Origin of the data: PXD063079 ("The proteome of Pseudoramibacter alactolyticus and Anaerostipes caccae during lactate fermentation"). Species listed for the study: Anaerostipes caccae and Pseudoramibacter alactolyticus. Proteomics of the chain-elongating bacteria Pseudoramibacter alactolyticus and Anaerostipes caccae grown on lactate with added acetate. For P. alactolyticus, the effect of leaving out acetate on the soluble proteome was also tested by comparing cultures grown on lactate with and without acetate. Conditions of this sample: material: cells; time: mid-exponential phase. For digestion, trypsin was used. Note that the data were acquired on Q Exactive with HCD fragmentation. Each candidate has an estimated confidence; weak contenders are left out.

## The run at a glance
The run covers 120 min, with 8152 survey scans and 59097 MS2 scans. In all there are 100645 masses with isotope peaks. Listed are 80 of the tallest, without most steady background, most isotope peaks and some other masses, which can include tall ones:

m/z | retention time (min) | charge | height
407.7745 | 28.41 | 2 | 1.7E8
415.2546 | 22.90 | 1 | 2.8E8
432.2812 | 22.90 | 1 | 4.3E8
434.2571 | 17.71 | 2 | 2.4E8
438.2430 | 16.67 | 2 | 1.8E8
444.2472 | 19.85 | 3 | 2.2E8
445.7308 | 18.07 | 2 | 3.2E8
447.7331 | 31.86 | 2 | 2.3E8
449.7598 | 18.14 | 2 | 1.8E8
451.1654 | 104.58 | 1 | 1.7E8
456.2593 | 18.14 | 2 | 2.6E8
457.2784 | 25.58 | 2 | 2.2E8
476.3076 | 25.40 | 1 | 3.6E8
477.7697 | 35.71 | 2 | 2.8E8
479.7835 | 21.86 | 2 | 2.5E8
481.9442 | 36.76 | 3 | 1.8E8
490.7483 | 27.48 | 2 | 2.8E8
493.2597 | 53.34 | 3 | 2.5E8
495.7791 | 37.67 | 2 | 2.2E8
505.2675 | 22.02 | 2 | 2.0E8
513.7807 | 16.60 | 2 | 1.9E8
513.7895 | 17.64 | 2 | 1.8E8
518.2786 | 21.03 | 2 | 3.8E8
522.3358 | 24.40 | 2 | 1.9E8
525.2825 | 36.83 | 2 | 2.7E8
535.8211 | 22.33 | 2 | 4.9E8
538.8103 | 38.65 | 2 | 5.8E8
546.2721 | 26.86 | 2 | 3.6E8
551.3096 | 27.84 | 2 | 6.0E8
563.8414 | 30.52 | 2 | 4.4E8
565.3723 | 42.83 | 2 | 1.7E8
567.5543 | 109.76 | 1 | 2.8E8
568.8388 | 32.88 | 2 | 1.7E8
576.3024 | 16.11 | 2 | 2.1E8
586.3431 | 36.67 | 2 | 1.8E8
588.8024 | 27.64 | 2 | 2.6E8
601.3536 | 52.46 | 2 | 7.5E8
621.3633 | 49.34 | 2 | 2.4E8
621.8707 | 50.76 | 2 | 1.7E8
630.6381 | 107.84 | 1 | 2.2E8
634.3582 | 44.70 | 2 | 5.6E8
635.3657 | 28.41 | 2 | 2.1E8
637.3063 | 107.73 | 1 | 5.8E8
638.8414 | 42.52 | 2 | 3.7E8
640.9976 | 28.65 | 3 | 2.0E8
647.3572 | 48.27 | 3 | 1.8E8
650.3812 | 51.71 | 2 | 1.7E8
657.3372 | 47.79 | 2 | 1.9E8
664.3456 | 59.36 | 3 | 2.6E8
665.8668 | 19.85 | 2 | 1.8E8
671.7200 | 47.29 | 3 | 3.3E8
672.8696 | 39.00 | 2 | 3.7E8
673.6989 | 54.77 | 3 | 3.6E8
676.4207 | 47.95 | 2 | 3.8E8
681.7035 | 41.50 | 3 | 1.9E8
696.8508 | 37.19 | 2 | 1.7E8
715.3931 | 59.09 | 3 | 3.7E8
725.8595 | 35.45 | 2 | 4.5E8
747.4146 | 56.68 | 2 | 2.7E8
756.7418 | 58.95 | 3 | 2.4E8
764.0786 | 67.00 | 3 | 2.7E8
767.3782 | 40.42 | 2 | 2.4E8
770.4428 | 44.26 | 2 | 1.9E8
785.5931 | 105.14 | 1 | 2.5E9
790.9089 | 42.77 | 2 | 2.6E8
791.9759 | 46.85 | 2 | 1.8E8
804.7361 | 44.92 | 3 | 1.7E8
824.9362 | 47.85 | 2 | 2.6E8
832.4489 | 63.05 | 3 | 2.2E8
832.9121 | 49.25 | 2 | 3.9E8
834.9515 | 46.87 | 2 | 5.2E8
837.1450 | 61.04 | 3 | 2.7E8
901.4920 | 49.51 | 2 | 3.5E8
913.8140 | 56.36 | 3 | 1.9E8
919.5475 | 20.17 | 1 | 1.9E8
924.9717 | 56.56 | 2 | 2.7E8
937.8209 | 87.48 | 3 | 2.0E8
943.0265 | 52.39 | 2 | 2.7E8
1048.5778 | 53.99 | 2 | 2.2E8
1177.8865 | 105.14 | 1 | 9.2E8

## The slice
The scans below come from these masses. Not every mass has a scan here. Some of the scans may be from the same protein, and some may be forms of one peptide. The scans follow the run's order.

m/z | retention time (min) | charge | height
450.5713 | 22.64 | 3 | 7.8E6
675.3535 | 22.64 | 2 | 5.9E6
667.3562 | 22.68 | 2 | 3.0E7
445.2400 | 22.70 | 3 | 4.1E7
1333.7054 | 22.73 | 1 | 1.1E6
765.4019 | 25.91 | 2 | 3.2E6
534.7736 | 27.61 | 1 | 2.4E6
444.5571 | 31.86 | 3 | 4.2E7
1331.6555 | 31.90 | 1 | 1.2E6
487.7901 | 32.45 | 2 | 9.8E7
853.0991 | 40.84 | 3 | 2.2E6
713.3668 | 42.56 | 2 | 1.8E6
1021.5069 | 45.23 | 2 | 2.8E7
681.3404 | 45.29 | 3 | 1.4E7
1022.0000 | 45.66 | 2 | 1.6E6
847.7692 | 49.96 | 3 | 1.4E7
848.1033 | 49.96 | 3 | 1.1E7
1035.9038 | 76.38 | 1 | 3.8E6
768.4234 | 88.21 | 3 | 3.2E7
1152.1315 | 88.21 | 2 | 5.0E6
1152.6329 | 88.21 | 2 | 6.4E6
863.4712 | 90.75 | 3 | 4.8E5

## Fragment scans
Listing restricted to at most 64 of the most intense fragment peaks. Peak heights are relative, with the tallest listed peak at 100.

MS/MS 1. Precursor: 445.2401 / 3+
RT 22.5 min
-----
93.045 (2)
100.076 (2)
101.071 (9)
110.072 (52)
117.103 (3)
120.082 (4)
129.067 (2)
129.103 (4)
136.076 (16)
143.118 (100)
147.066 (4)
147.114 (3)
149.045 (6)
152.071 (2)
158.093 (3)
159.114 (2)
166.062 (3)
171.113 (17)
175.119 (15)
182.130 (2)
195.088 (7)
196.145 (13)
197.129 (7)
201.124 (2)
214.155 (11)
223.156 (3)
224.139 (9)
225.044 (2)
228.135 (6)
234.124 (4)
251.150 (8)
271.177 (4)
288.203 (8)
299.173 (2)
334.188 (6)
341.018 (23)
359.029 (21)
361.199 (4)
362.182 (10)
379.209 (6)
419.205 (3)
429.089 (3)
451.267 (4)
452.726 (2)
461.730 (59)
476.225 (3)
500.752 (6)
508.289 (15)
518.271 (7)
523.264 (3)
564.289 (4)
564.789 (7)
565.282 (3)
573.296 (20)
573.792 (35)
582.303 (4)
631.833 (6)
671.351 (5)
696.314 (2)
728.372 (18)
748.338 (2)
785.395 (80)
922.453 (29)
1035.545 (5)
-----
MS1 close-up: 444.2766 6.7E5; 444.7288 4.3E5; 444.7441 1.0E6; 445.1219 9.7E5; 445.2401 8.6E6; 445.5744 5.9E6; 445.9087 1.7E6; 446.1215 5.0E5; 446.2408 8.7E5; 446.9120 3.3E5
Ranking:
1. AVQLHGGYGYIR (prob. 0.99)
Assigned peaks: 101.07 -> Q immonium, 110.07 -> H immonium, 136.08 -> Y immonium, 143.12 -> a2, 158.09 -> y1-NH3, 171.11 -> b2, 175.12 -> y1, 195.09 -> int. HG, 223.16 -> int. LH-CO, 228.14 -> int. VQ, 251.15 -> int. LH, 271.18 -> a3, 288.20 -> y2, 299.17 -> b3, 379.21 -> int. QLH, 451.27 -> y3, 461.73 -> y8^2+, 508.29 -> y4, 518.27 -> y9^2+, 573.79 -> y10-NH3^2+, 582.30 -> y10^2+, 631.83 -> y11^2+, 671.35 -> y5, 728.37 -> y6, 785.40 -> y7, 922.45 -> y8, 1035.55 -> y9

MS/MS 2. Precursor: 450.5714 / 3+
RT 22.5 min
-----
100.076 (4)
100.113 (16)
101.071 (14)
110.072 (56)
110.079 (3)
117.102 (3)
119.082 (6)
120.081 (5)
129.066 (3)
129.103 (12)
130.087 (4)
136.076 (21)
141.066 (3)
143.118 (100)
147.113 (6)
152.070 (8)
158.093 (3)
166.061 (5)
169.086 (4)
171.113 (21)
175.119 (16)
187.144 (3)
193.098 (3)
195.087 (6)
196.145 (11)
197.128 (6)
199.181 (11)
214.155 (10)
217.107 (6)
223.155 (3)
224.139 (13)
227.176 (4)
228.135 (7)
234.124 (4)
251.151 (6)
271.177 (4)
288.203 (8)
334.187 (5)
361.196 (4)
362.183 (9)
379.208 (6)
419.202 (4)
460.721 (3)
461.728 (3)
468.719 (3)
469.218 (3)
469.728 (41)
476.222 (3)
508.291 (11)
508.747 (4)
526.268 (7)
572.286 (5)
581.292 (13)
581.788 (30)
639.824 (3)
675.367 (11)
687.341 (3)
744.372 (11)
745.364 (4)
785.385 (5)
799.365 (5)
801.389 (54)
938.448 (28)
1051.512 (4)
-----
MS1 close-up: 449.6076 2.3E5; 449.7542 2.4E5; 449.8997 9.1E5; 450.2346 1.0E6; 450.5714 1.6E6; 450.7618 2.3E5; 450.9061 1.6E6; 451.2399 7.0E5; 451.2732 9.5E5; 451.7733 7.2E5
Ranking: unassigned

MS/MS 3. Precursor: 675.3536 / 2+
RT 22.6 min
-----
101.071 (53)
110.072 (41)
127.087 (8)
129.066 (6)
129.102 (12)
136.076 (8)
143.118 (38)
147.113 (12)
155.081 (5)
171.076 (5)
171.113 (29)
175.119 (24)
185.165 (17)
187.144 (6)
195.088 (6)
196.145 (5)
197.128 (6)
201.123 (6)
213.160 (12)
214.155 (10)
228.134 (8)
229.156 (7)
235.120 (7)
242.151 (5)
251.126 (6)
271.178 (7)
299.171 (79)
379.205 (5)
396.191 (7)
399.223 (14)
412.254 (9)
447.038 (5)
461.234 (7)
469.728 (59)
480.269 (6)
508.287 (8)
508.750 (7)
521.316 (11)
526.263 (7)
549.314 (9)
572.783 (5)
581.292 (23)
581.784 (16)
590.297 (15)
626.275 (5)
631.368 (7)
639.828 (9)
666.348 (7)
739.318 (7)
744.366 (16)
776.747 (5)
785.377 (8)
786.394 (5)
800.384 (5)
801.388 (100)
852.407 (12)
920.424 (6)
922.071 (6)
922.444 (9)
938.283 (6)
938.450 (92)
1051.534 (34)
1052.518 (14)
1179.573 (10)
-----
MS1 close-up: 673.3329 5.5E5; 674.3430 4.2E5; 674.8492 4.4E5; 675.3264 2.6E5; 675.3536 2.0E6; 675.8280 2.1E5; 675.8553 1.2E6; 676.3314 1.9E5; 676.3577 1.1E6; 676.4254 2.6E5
Ranking: no confident match

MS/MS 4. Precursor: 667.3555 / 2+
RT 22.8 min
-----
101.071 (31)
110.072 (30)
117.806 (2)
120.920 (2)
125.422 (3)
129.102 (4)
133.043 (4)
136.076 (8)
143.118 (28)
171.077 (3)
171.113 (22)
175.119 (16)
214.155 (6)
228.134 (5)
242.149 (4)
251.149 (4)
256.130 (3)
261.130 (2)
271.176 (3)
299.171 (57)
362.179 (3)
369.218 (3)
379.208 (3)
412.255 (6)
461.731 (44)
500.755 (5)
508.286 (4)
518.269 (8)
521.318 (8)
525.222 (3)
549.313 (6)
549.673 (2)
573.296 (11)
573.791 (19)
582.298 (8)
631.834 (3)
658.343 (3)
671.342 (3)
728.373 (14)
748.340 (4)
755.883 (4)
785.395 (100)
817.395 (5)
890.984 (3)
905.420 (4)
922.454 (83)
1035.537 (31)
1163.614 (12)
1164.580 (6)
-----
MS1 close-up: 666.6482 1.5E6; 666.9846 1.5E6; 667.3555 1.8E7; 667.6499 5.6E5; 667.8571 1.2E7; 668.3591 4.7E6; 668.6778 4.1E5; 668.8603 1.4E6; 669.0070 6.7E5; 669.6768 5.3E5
The same neutral mass as scan 1, at another charge and at about the same time. The peaks in common include scan 1's y6, y7, y8, y8^2+, y9, y9^2+, y10^2+ and y11^2+.
Ranking:
1. AVQLHGGYGYIR (prob. 0.99)
Assigned peaks: 101.07 -> Q immonium, 110.07 -> H immonium, 136.08 -> Y immonium, 143.12 -> a2, 171.11 -> b2, 175.12 -> y1, 214.16 -> int. QL-CO, 228.13 -> int. VQ, 242.15 -> int. QL, 251.15 -> int. LH, 271.18 -> a3, 299.17 -> b3, 379.21 -> int. QLH, 412.26 -> b4, 461.73 -> y8^2+, 508.29 -> y4, 518.27 -> y9^2+, 521.32 -> a5, 549.31 -> b5, 573.79 -> y10-NH3^2+, 582.30 -> y10^2+, 631.83 -> y11^2+, 658.34 -> precursor-H2O^2+, 728.37 -> y6, 785.40 -> y7, 905.42 -> y8-NH3, 922.45 -> y8, 1035.54 -> y9

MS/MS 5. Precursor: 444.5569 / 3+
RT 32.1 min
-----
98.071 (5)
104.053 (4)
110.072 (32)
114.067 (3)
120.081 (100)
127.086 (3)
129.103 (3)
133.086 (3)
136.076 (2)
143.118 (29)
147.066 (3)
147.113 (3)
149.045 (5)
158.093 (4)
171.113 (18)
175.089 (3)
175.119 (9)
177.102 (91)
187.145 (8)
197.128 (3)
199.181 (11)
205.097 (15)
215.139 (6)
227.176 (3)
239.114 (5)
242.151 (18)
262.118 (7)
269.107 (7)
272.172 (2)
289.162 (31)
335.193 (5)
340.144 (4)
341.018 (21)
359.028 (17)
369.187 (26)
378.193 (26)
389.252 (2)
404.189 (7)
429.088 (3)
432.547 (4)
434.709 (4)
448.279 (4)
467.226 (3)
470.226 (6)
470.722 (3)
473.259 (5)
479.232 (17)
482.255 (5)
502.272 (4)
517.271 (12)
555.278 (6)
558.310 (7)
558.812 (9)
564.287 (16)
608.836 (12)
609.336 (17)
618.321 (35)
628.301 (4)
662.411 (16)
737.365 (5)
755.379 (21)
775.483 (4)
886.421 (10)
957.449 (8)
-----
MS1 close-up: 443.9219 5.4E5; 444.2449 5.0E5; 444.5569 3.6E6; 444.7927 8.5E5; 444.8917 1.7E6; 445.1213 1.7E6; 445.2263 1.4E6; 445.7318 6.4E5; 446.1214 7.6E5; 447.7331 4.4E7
Ranking:
1. GFGIAMHTLDGGR (prob. 0.99)
Assigned peaks: 104.05 -> M immonium, 110.07 -> H immonium, 120.08 -> F immonium, 143.12 -> int. GI-CO, 158.09 -> y1-NH3, 171.11 -> int. GI, 175.12 -> y1, 177.10 -> a2, 187.15 -> int. TL-CO, 197.13 -> int. TL-H2O, 205.10 -> b2, 215.14 -> int. TL, 239.11 -> int. HT, 242.15 -> int. GIA, 262.12 -> b3, 269.11 -> int. MH, 289.16 -> y3, 340.14 -> int. AMH, 369.19 -> y7-H2O^2+, 378.19 -> y7^2+, 404.19 -> y4, 434.71 -> y8-H2O^2+, 467.23 -> int. HTLD, 470.23 -> y9-H2O^2+, 470.72 -> y9-NH3^2+, 479.23 -> y9^2+, 517.27 -> y5, 555.28 -> y11-H2O^2+, 564.29 -> y11^2+, 618.32 -> y6, 737.37 -> y7-H2O, 755.38 -> y7, 886.42 -> y8, 957.45 -> y9

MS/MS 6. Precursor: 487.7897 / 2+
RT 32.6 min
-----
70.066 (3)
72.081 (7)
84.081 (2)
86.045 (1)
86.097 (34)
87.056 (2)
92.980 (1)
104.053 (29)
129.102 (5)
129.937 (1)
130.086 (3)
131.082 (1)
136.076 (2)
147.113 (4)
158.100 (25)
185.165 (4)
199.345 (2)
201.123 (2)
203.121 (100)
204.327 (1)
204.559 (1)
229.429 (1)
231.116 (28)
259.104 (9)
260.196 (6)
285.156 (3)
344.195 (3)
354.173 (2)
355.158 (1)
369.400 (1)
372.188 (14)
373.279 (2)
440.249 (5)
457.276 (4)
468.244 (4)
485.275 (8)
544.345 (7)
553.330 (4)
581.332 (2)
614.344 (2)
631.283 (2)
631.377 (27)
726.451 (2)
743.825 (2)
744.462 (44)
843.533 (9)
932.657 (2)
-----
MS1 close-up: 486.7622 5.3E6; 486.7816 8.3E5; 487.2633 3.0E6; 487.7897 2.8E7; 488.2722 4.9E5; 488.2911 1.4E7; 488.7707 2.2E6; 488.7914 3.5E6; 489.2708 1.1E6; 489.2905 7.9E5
Ranking:
1. MVISGNLLK (prob. 0.99)
Assigned peaks: 72.08 -> V immonium, 84.08 -> K-NH3 immonium, 86.10 -> L/I immonium, 87.06 -> N immonium, 104.05 -> M immonium, 129.10 -> y1-H2O, 130.09 -> y1-NH3, 147.11 -> y1, 201.12 -> int. IS, 203.12 -> a2, 231.12 -> b2, 259.10 -> int. SGN, 260.20 -> y2, 285.16 -> int. GNL, 344.20 -> b3, 372.19 -> int. ISGN, 373.28 -> y3, 544.35 -> y5, 614.34 -> y6-NH3, 631.38 -> y6, 726.45 -> y7-H2O, 744.46 -> y7, 843.53 -> y8

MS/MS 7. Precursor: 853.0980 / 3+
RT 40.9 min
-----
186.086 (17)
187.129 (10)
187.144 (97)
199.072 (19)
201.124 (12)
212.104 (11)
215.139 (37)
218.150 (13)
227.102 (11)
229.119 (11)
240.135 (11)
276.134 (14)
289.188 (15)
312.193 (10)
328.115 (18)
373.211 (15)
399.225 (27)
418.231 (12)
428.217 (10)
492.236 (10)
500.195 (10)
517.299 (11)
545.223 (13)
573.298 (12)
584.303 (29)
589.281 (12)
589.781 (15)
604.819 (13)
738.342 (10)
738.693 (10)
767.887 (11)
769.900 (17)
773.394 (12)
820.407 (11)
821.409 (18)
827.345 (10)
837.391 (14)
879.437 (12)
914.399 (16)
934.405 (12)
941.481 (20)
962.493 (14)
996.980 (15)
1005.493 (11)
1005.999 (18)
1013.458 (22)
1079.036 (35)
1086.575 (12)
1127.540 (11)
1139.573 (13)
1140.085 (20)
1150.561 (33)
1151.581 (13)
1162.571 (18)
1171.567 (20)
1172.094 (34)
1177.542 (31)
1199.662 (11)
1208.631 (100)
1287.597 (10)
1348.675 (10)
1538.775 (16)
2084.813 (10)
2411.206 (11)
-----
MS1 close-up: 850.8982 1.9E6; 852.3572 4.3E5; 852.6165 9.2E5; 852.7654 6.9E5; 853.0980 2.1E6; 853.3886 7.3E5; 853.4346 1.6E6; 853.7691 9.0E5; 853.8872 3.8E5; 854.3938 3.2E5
Ranking:
1. TIGQFQNTQFQLADM[+15.9949]ATKVEAAK with an M+1 precursor (prob. 0.90)
Assigned peaks: 187.14 -> a2, 201.12 -> y2-NH3, 215.14 -> b2, 218.15 -> y2, 289.19 -> y3, 418.23 -> y4, 428.22 -> int. QLAD, 517.30 -> y5, 769.90 -> y14^2+, 941.48 -> y17^2+, 996.98 -> y18-NH3^2+, 1005.49 -> y18^2+, 1006.00 -> y18^2+ 13C, 1079.04 -> y19^2+, 1086.58 -> y11-CH4SO, 1139.57 -> y21-CH4SO^2+, 1150.56 -> y11, 1162.57 -> y21-H2O^2+, 1171.57 -> y21^2+, 1199.66 -> y12-CH4SO, 1538.78 -> y14

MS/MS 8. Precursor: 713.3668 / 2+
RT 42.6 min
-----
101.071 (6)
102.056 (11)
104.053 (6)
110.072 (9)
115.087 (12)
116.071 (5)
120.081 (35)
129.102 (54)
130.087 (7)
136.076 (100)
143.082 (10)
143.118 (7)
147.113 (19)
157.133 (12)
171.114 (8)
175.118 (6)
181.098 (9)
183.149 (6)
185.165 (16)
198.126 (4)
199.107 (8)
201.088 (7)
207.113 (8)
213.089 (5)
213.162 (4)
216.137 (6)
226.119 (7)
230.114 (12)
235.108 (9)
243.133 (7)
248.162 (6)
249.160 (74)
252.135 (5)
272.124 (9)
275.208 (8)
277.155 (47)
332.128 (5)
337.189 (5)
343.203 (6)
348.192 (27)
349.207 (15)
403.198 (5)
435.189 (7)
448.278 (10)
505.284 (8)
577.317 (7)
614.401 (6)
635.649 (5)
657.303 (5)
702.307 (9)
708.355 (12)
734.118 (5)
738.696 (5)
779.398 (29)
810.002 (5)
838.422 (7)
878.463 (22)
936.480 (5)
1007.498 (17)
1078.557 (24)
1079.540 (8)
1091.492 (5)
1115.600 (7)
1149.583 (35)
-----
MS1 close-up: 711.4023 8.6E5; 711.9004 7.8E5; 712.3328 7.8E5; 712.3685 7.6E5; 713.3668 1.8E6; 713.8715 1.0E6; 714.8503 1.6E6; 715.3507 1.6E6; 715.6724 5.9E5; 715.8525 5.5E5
Ranking:
1. LYAAEVAMEVTTK (prob. 0.90)
Assigned peaks: 102.06 -> E immonium, 104.05 -> M immonium, 115.09 -> int. AA-CO, 129.10 -> y1-H2O, 130.09 -> y1-NH3, 136.08 -> Y immonium, 143.08 -> int. AA, 143.12 -> int. VA-CO, 147.11 -> y1, 171.11 -> int. VA, 201.09 -> int. AE, 207.11 -> int. YA-CO, 235.11 -> int. YA, 248.16 -> y2, 249.16 -> a2, 272.12 -> int. AAE, 277.16 -> b2, 332.13 -> int. AME, 348.19 -> b3, 349.21 -> y3, 435.19 -> int. YAAE, 448.28 -> y4, 577.32 -> y5, 708.36 -> y6, 779.40 -> y7, 878.46 -> y8, 1007.50 -> y9, 1078.56 -> y10, 1149.58 -> y11

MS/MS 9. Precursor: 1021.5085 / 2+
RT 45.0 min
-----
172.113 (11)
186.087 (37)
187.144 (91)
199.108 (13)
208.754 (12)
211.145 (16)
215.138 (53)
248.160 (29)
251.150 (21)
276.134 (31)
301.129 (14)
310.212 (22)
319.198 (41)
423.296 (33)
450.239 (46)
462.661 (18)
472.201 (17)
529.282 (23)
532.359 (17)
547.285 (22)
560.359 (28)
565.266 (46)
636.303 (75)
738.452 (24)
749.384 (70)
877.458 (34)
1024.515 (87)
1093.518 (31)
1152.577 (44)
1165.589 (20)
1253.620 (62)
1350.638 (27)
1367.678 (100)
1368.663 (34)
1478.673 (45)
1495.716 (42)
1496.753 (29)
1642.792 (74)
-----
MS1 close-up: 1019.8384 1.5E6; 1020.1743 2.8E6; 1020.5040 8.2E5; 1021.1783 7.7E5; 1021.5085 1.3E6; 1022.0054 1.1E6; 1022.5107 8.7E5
Ranking:
1. TIGQFQNTQFQLADMATK (prob. 0.99)
Assigned peaks: 186.09 -> int. GQ, 187.14 -> a2, 215.14 -> b2, 248.16 -> y2, 276.13 -> int. QF, 319.20 -> y3, 450.24 -> y4, 529.28 -> b5-H2O, 547.29 -> b5, 565.27 -> y5, 636.30 -> y6, 749.38 -> y7, 877.46 -> y8, 1024.52 -> y9, 1152.58 -> y10, 1253.62 -> y11, 1350.64 -> y12-NH3, 1367.68 -> y12, 1495.72 -> y13, 1642.79 -> y14

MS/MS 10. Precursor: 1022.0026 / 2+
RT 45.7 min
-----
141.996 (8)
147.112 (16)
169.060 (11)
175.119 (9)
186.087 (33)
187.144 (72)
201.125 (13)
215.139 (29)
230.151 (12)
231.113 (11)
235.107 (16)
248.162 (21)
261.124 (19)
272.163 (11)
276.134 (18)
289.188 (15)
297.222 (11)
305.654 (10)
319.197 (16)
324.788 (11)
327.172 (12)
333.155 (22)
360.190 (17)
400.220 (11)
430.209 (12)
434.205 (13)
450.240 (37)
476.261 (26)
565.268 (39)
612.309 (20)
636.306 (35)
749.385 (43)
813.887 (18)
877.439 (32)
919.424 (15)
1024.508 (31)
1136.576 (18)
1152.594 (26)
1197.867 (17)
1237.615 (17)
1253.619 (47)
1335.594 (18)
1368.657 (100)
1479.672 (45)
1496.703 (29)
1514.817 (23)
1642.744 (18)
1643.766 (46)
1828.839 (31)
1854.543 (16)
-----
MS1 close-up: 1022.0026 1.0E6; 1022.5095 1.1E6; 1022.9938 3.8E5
Against scan 9, this peptide measures about 0.99 Da heavier. Recurring here: that scan's y4, y5, y6, y7, y8, y9, y10 and y11. Moved by the same mass: scan 9's y12 to 1368.66, y13 to 1496.70, y14 to 1643.77.
Ranking:
1. TIGQFQN[+0.9840]TQFQLADMATK (prob. 0.98)
Assigned peaks: 147.11 -> y1, 186.09 -> int. GQ, 187.14 -> a2, 215.14 -> b2, 230.15 -> y2-H2O, 248.16 -> y2, 272.16 -> b3, 276.13 -> int. QF, 319.20 -> y3, 333.16 -> int. GQF, 400.22 -> b4, 450.24 -> y4, 565.27 -> y5, 636.31 -> y6, 749.39 -> y7, 813.89 -> y14-NH3^2+, 877.44 -> y8, 1024.51 -> y9, 1152.59 -> y10, 1253.62 -> y11, 1368.66 -> y12, 1479.67 -> y13-NH3, 1496.70 -> y13, 1643.77 -> y14, 1828.84 -> y16

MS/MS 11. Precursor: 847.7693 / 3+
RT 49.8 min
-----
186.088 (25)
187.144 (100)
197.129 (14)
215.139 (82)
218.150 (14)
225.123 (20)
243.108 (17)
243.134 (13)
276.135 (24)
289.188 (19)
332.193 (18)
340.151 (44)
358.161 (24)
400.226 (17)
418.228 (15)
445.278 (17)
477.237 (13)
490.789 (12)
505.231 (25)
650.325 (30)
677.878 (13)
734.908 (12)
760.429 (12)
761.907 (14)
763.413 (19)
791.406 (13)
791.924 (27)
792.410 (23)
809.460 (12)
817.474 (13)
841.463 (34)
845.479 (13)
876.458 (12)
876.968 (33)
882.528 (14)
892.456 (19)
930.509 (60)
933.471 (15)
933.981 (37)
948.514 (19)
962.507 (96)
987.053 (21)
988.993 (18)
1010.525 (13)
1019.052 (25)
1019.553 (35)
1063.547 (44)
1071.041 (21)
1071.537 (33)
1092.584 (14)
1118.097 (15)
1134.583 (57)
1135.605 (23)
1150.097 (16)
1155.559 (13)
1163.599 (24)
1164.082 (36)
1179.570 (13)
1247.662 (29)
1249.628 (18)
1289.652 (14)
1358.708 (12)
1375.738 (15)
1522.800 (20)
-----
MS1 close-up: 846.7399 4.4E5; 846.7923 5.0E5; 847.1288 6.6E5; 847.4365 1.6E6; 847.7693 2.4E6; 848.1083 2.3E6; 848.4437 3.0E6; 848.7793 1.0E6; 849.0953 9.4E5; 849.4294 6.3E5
Ranking:
1. TIGQFQNTQFQLADMATKVEAAK with an M+1 precursor (prob. 0.95)
Assigned peaks: 186.09 -> int. GQ, 187.14 -> a2, 197.13 -> b2-H2O, 215.14 -> b2, 218.15 -> y2, 243.11 -> int. QN, 276.14 -> int. QF, 289.19 -> y3, 400.23 -> b4, 418.23 -> y4, 761.91 -> y14^2+, 817.47 -> y8, 876.46 -> y16^2+, 930.51 -> y9-H2O, 933.47 -> y17^2+, 933.98 -> y17^2+ 13C, 948.51 -> y9, 988.99 -> y18-NH3^2+, 1063.55 -> y10, 1071.04 -> y19^2+, 1071.54 -> y19^2+ 13C, 1134.58 -> y11, 1163.60 -> y21^2+, 1247.66 -> y12, 1358.71 -> y13-NH3, 1375.74 -> y13, 1522.80 -> y14

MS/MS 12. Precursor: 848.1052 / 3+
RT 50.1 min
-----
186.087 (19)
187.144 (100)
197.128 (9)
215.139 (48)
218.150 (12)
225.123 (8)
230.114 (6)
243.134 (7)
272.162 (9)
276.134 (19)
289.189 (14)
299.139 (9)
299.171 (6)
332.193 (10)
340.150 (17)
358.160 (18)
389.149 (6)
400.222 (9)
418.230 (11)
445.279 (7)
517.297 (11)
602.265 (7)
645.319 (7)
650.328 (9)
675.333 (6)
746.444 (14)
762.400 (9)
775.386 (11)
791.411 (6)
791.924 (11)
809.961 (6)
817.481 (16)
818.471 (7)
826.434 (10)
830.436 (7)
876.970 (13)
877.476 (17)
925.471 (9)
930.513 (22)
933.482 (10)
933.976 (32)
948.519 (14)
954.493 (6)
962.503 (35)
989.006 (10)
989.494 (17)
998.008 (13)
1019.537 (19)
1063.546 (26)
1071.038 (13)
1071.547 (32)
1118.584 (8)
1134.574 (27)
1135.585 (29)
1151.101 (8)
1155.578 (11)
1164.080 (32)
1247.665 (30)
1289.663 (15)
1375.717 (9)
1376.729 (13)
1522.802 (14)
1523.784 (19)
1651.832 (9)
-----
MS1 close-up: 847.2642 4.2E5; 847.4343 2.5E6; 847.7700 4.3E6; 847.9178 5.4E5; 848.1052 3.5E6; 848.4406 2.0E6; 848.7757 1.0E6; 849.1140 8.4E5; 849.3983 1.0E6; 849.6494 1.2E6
Ranking:
1. TIGQFQNTQFQLADMATKVEAAK with an M+2 precursor (prob. 0.70)
2. TIGQFQNTQFQ[+0.9840]LADMATKVEAAK with an M+1 precursor (prob. 0.20)
3. TIGQFQNTQ[+0.9840]FQLADMATKVEAAK with an M+1 precursor (prob. 0.05)
Either deamidation, or the instrument picked a heavier isotope.
Assigned peaks, assuming the first: 186.09 -> int. GQ, 187.14 -> a2, 197.13 -> b2-H2O, 215.14 -> b2, 218.15 -> y2, 230.11 -> int. TQ, 272.16 -> b3, 276.13 -> int. QF, 289.19 -> y3, 299.17 -> int. IGQ, 389.15 -> int. ADMA, 400.22 -> b4, 418.23 -> y4, 517.30 -> y5, 675.33 -> b6, 746.44 -> y7, 817.48 -> y8, 930.51 -> y9-H2O, 933.48 -> y17^2+, 933.98 -> y17^2+ 13C, 948.52 -> y9, 989.01 -> y18-NH3^2+, 1063.55 -> y10, 1071.04 -> y19^2+, 1071.55 -> y19^2+ 13C, 1134.57 -> y11, 1135.59 -> y11 13C, 1247.67 -> y12, 1375.72 -> y13, 1376.73 -> y13 13C, 1522.80 -> y14

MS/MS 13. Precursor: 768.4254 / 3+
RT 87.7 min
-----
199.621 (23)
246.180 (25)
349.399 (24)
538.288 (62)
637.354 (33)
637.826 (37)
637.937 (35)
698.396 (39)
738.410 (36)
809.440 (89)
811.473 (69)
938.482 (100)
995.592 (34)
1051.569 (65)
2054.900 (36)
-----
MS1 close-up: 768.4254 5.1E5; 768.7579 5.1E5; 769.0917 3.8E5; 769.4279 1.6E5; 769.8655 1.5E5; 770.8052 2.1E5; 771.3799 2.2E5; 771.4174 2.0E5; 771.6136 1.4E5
Ranking:
1. IGIASQALGLAEGALEATVEYVK (prob. 0.90)
Assigned peaks: 246.18 -> y2, 538.29 -> y4, 637.35 -> y5, 738.41 -> y6, 809.44 -> y7, 811.47 -> b9, 938.48 -> y8, 995.59 -> b11, 1051.57 -> y9

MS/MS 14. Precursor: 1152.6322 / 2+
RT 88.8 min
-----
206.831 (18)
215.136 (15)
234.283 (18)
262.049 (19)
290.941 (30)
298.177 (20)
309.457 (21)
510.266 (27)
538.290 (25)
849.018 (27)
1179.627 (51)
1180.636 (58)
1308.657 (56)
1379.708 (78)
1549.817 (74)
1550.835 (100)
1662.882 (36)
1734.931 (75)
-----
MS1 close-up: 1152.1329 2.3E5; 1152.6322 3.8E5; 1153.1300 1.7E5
Ranking:
1. IGIASQALGLAEGALEATVEYVK with an M+1 precursor (prob. 0.90)
Assigned peaks: 538.29 -> y4, 1179.63 -> y11, 1180.64 -> y11 13C, 1308.66 -> y12, 1379.71 -> y13, 1549.82 -> y15, 1662.88 -> y16

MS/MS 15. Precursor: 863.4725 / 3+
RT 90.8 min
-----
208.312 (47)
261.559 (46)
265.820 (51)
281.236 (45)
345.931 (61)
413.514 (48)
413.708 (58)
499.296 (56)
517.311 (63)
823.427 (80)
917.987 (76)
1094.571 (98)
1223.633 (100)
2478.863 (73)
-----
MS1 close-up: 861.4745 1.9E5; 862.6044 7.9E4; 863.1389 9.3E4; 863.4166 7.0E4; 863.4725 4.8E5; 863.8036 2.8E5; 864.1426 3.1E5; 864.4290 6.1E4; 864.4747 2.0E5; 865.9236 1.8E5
Against scan 13, the neutral mass is about 285.14 Da heavier. Moved by the same mass: scan 13's y4 to 823.43 (y6 here), y7 to 1094.57 (y9 here), y8 to 1223.63 (y10 here).
Ranking:
1. IGIASQALGLAEGALEATVEYVKER (prob. 0.60)
Assigned peaks: 823.43 -> y6, 917.99 -> y17^2+, 1094.57 -> y9, 1223.63 -> y10

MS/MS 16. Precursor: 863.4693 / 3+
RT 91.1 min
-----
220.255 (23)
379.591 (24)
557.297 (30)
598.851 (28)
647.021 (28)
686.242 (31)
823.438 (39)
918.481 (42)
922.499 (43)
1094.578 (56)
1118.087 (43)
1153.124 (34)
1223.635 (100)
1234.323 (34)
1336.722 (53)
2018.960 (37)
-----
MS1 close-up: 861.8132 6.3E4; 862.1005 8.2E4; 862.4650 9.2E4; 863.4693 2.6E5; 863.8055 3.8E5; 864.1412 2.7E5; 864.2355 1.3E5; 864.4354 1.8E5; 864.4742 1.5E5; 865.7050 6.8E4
Compared with scan 13, this peptide measures about 285.13 Da heavier. Moved by the same mass: scan 13's y4 to 823.44 (y6 here), y5 to 922.50 (y7 here), y7 to 1094.58 (y9 here), y8 to 1223.64 (y10 here), y9 to 1336.72 (y11 here).
Ranking:
1. IGIASQALGLAEGALEATVEYVKER (prob. 0.90)
Assigned peaks: 823.44 -> y6, 922.50 -> y7, 1094.58 -> y9, 1153.12 -> y22^2+, 1223.64 -> y10, 1336.72 -> y11

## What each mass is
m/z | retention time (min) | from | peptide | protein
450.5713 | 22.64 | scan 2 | unassigned | -
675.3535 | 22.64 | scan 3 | unassigned | -
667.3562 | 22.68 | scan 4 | AVQLHGGYGYIR | Acyl-CoA dehydrogenase, C-terminal domain protein (B0M9N1)
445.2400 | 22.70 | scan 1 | AVQLHGGYGYIR | Acyl-CoA dehydrogenase, C-terminal domain protein (B0M9N1)
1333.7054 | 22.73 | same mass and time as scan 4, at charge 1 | AVQLHGGYGYIR | Acyl-CoA dehydrogenase, C-terminal domain protein (B0M9N1)
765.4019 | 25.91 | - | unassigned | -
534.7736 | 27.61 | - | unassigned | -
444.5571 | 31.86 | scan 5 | GFGIAMHTLDGGR | Acyl-CoA dehydrogenase, C-terminal domain protein (B0M9N1)
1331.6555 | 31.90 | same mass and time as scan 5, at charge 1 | GFGIAMHTLDGGR | Acyl-CoA dehydrogenase, C-terminal domain protein (B0M9N1)
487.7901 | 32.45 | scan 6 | MVISGNLLK | Acyl-CoA dehydrogenase, C-terminal domain protein (B0M9N1)
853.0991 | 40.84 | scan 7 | TIGQFQNTQFQLADM[+15.9949]ATKVEAAK with an M+1 precursor | Acyl-CoA dehydrogenase, C-terminal domain protein (B0M9N1)
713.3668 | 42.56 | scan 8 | LYAAEVAMEVTTK | Acyl-CoA dehydrogenase, C-terminal domain protein (B0M9N1)
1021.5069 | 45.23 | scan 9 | TIGQFQNTQFQLADMATK | Acyl-CoA dehydrogenase, C-terminal domain protein (B0M9N1)
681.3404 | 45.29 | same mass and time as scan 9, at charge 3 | TIGQFQNTQFQLADMATK | Acyl-CoA dehydrogenase, C-terminal domain protein (B0M9N1)
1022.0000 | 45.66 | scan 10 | TIGQFQN[+0.9840]TQFQLADMATK | Acyl-CoA dehydrogenase, C-terminal domain protein (B0M9N1)
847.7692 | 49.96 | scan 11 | TIGQFQNTQFQLADMATKVEAAK with an M+1 precursor | Acyl-CoA dehydrogenase, C-terminal domain protein (B0M9N1)
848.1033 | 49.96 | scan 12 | TIGQFQNTQFQLADMATKVEAAK with an M+2 precursor (uncertain) | Acyl-CoA dehydrogenase, C-terminal domain protein (B0M9N1)
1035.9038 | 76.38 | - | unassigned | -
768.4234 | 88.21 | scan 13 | IGIASQALGLAEGALEATVEYVK | Acyl-CoA dehydrogenase, C-terminal domain protein (B0M9N1)
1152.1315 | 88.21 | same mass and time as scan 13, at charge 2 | IGIASQALGLAEGALEATVEYVK | Acyl-CoA dehydrogenase, C-terminal domain protein (B0M9N1)
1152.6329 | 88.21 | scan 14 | IGIASQALGLAEGALEATVEYVK with an M+1 precursor | Acyl-CoA dehydrogenase, C-terminal domain protein (B0M9N1)
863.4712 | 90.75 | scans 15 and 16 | IGIASQALGLAEGALEATVEYVKER | Acyl-CoA dehydrogenase, C-terminal domain protein (B0M9N1)

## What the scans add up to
- Scans 1, 4, 5, 6, 7, 8, 9, 10, 11, 12, 13, 14 and 16: 8 peptides of Acyl-CoA dehydrogenase, C-terminal domain protein (ANACAC_00253, B0M9N1, Anaerostipes caccae). These scans cover residues 235-272, 278-300, 325-349 and 375-383 of its 383 residues. Scan 15 may belong here too.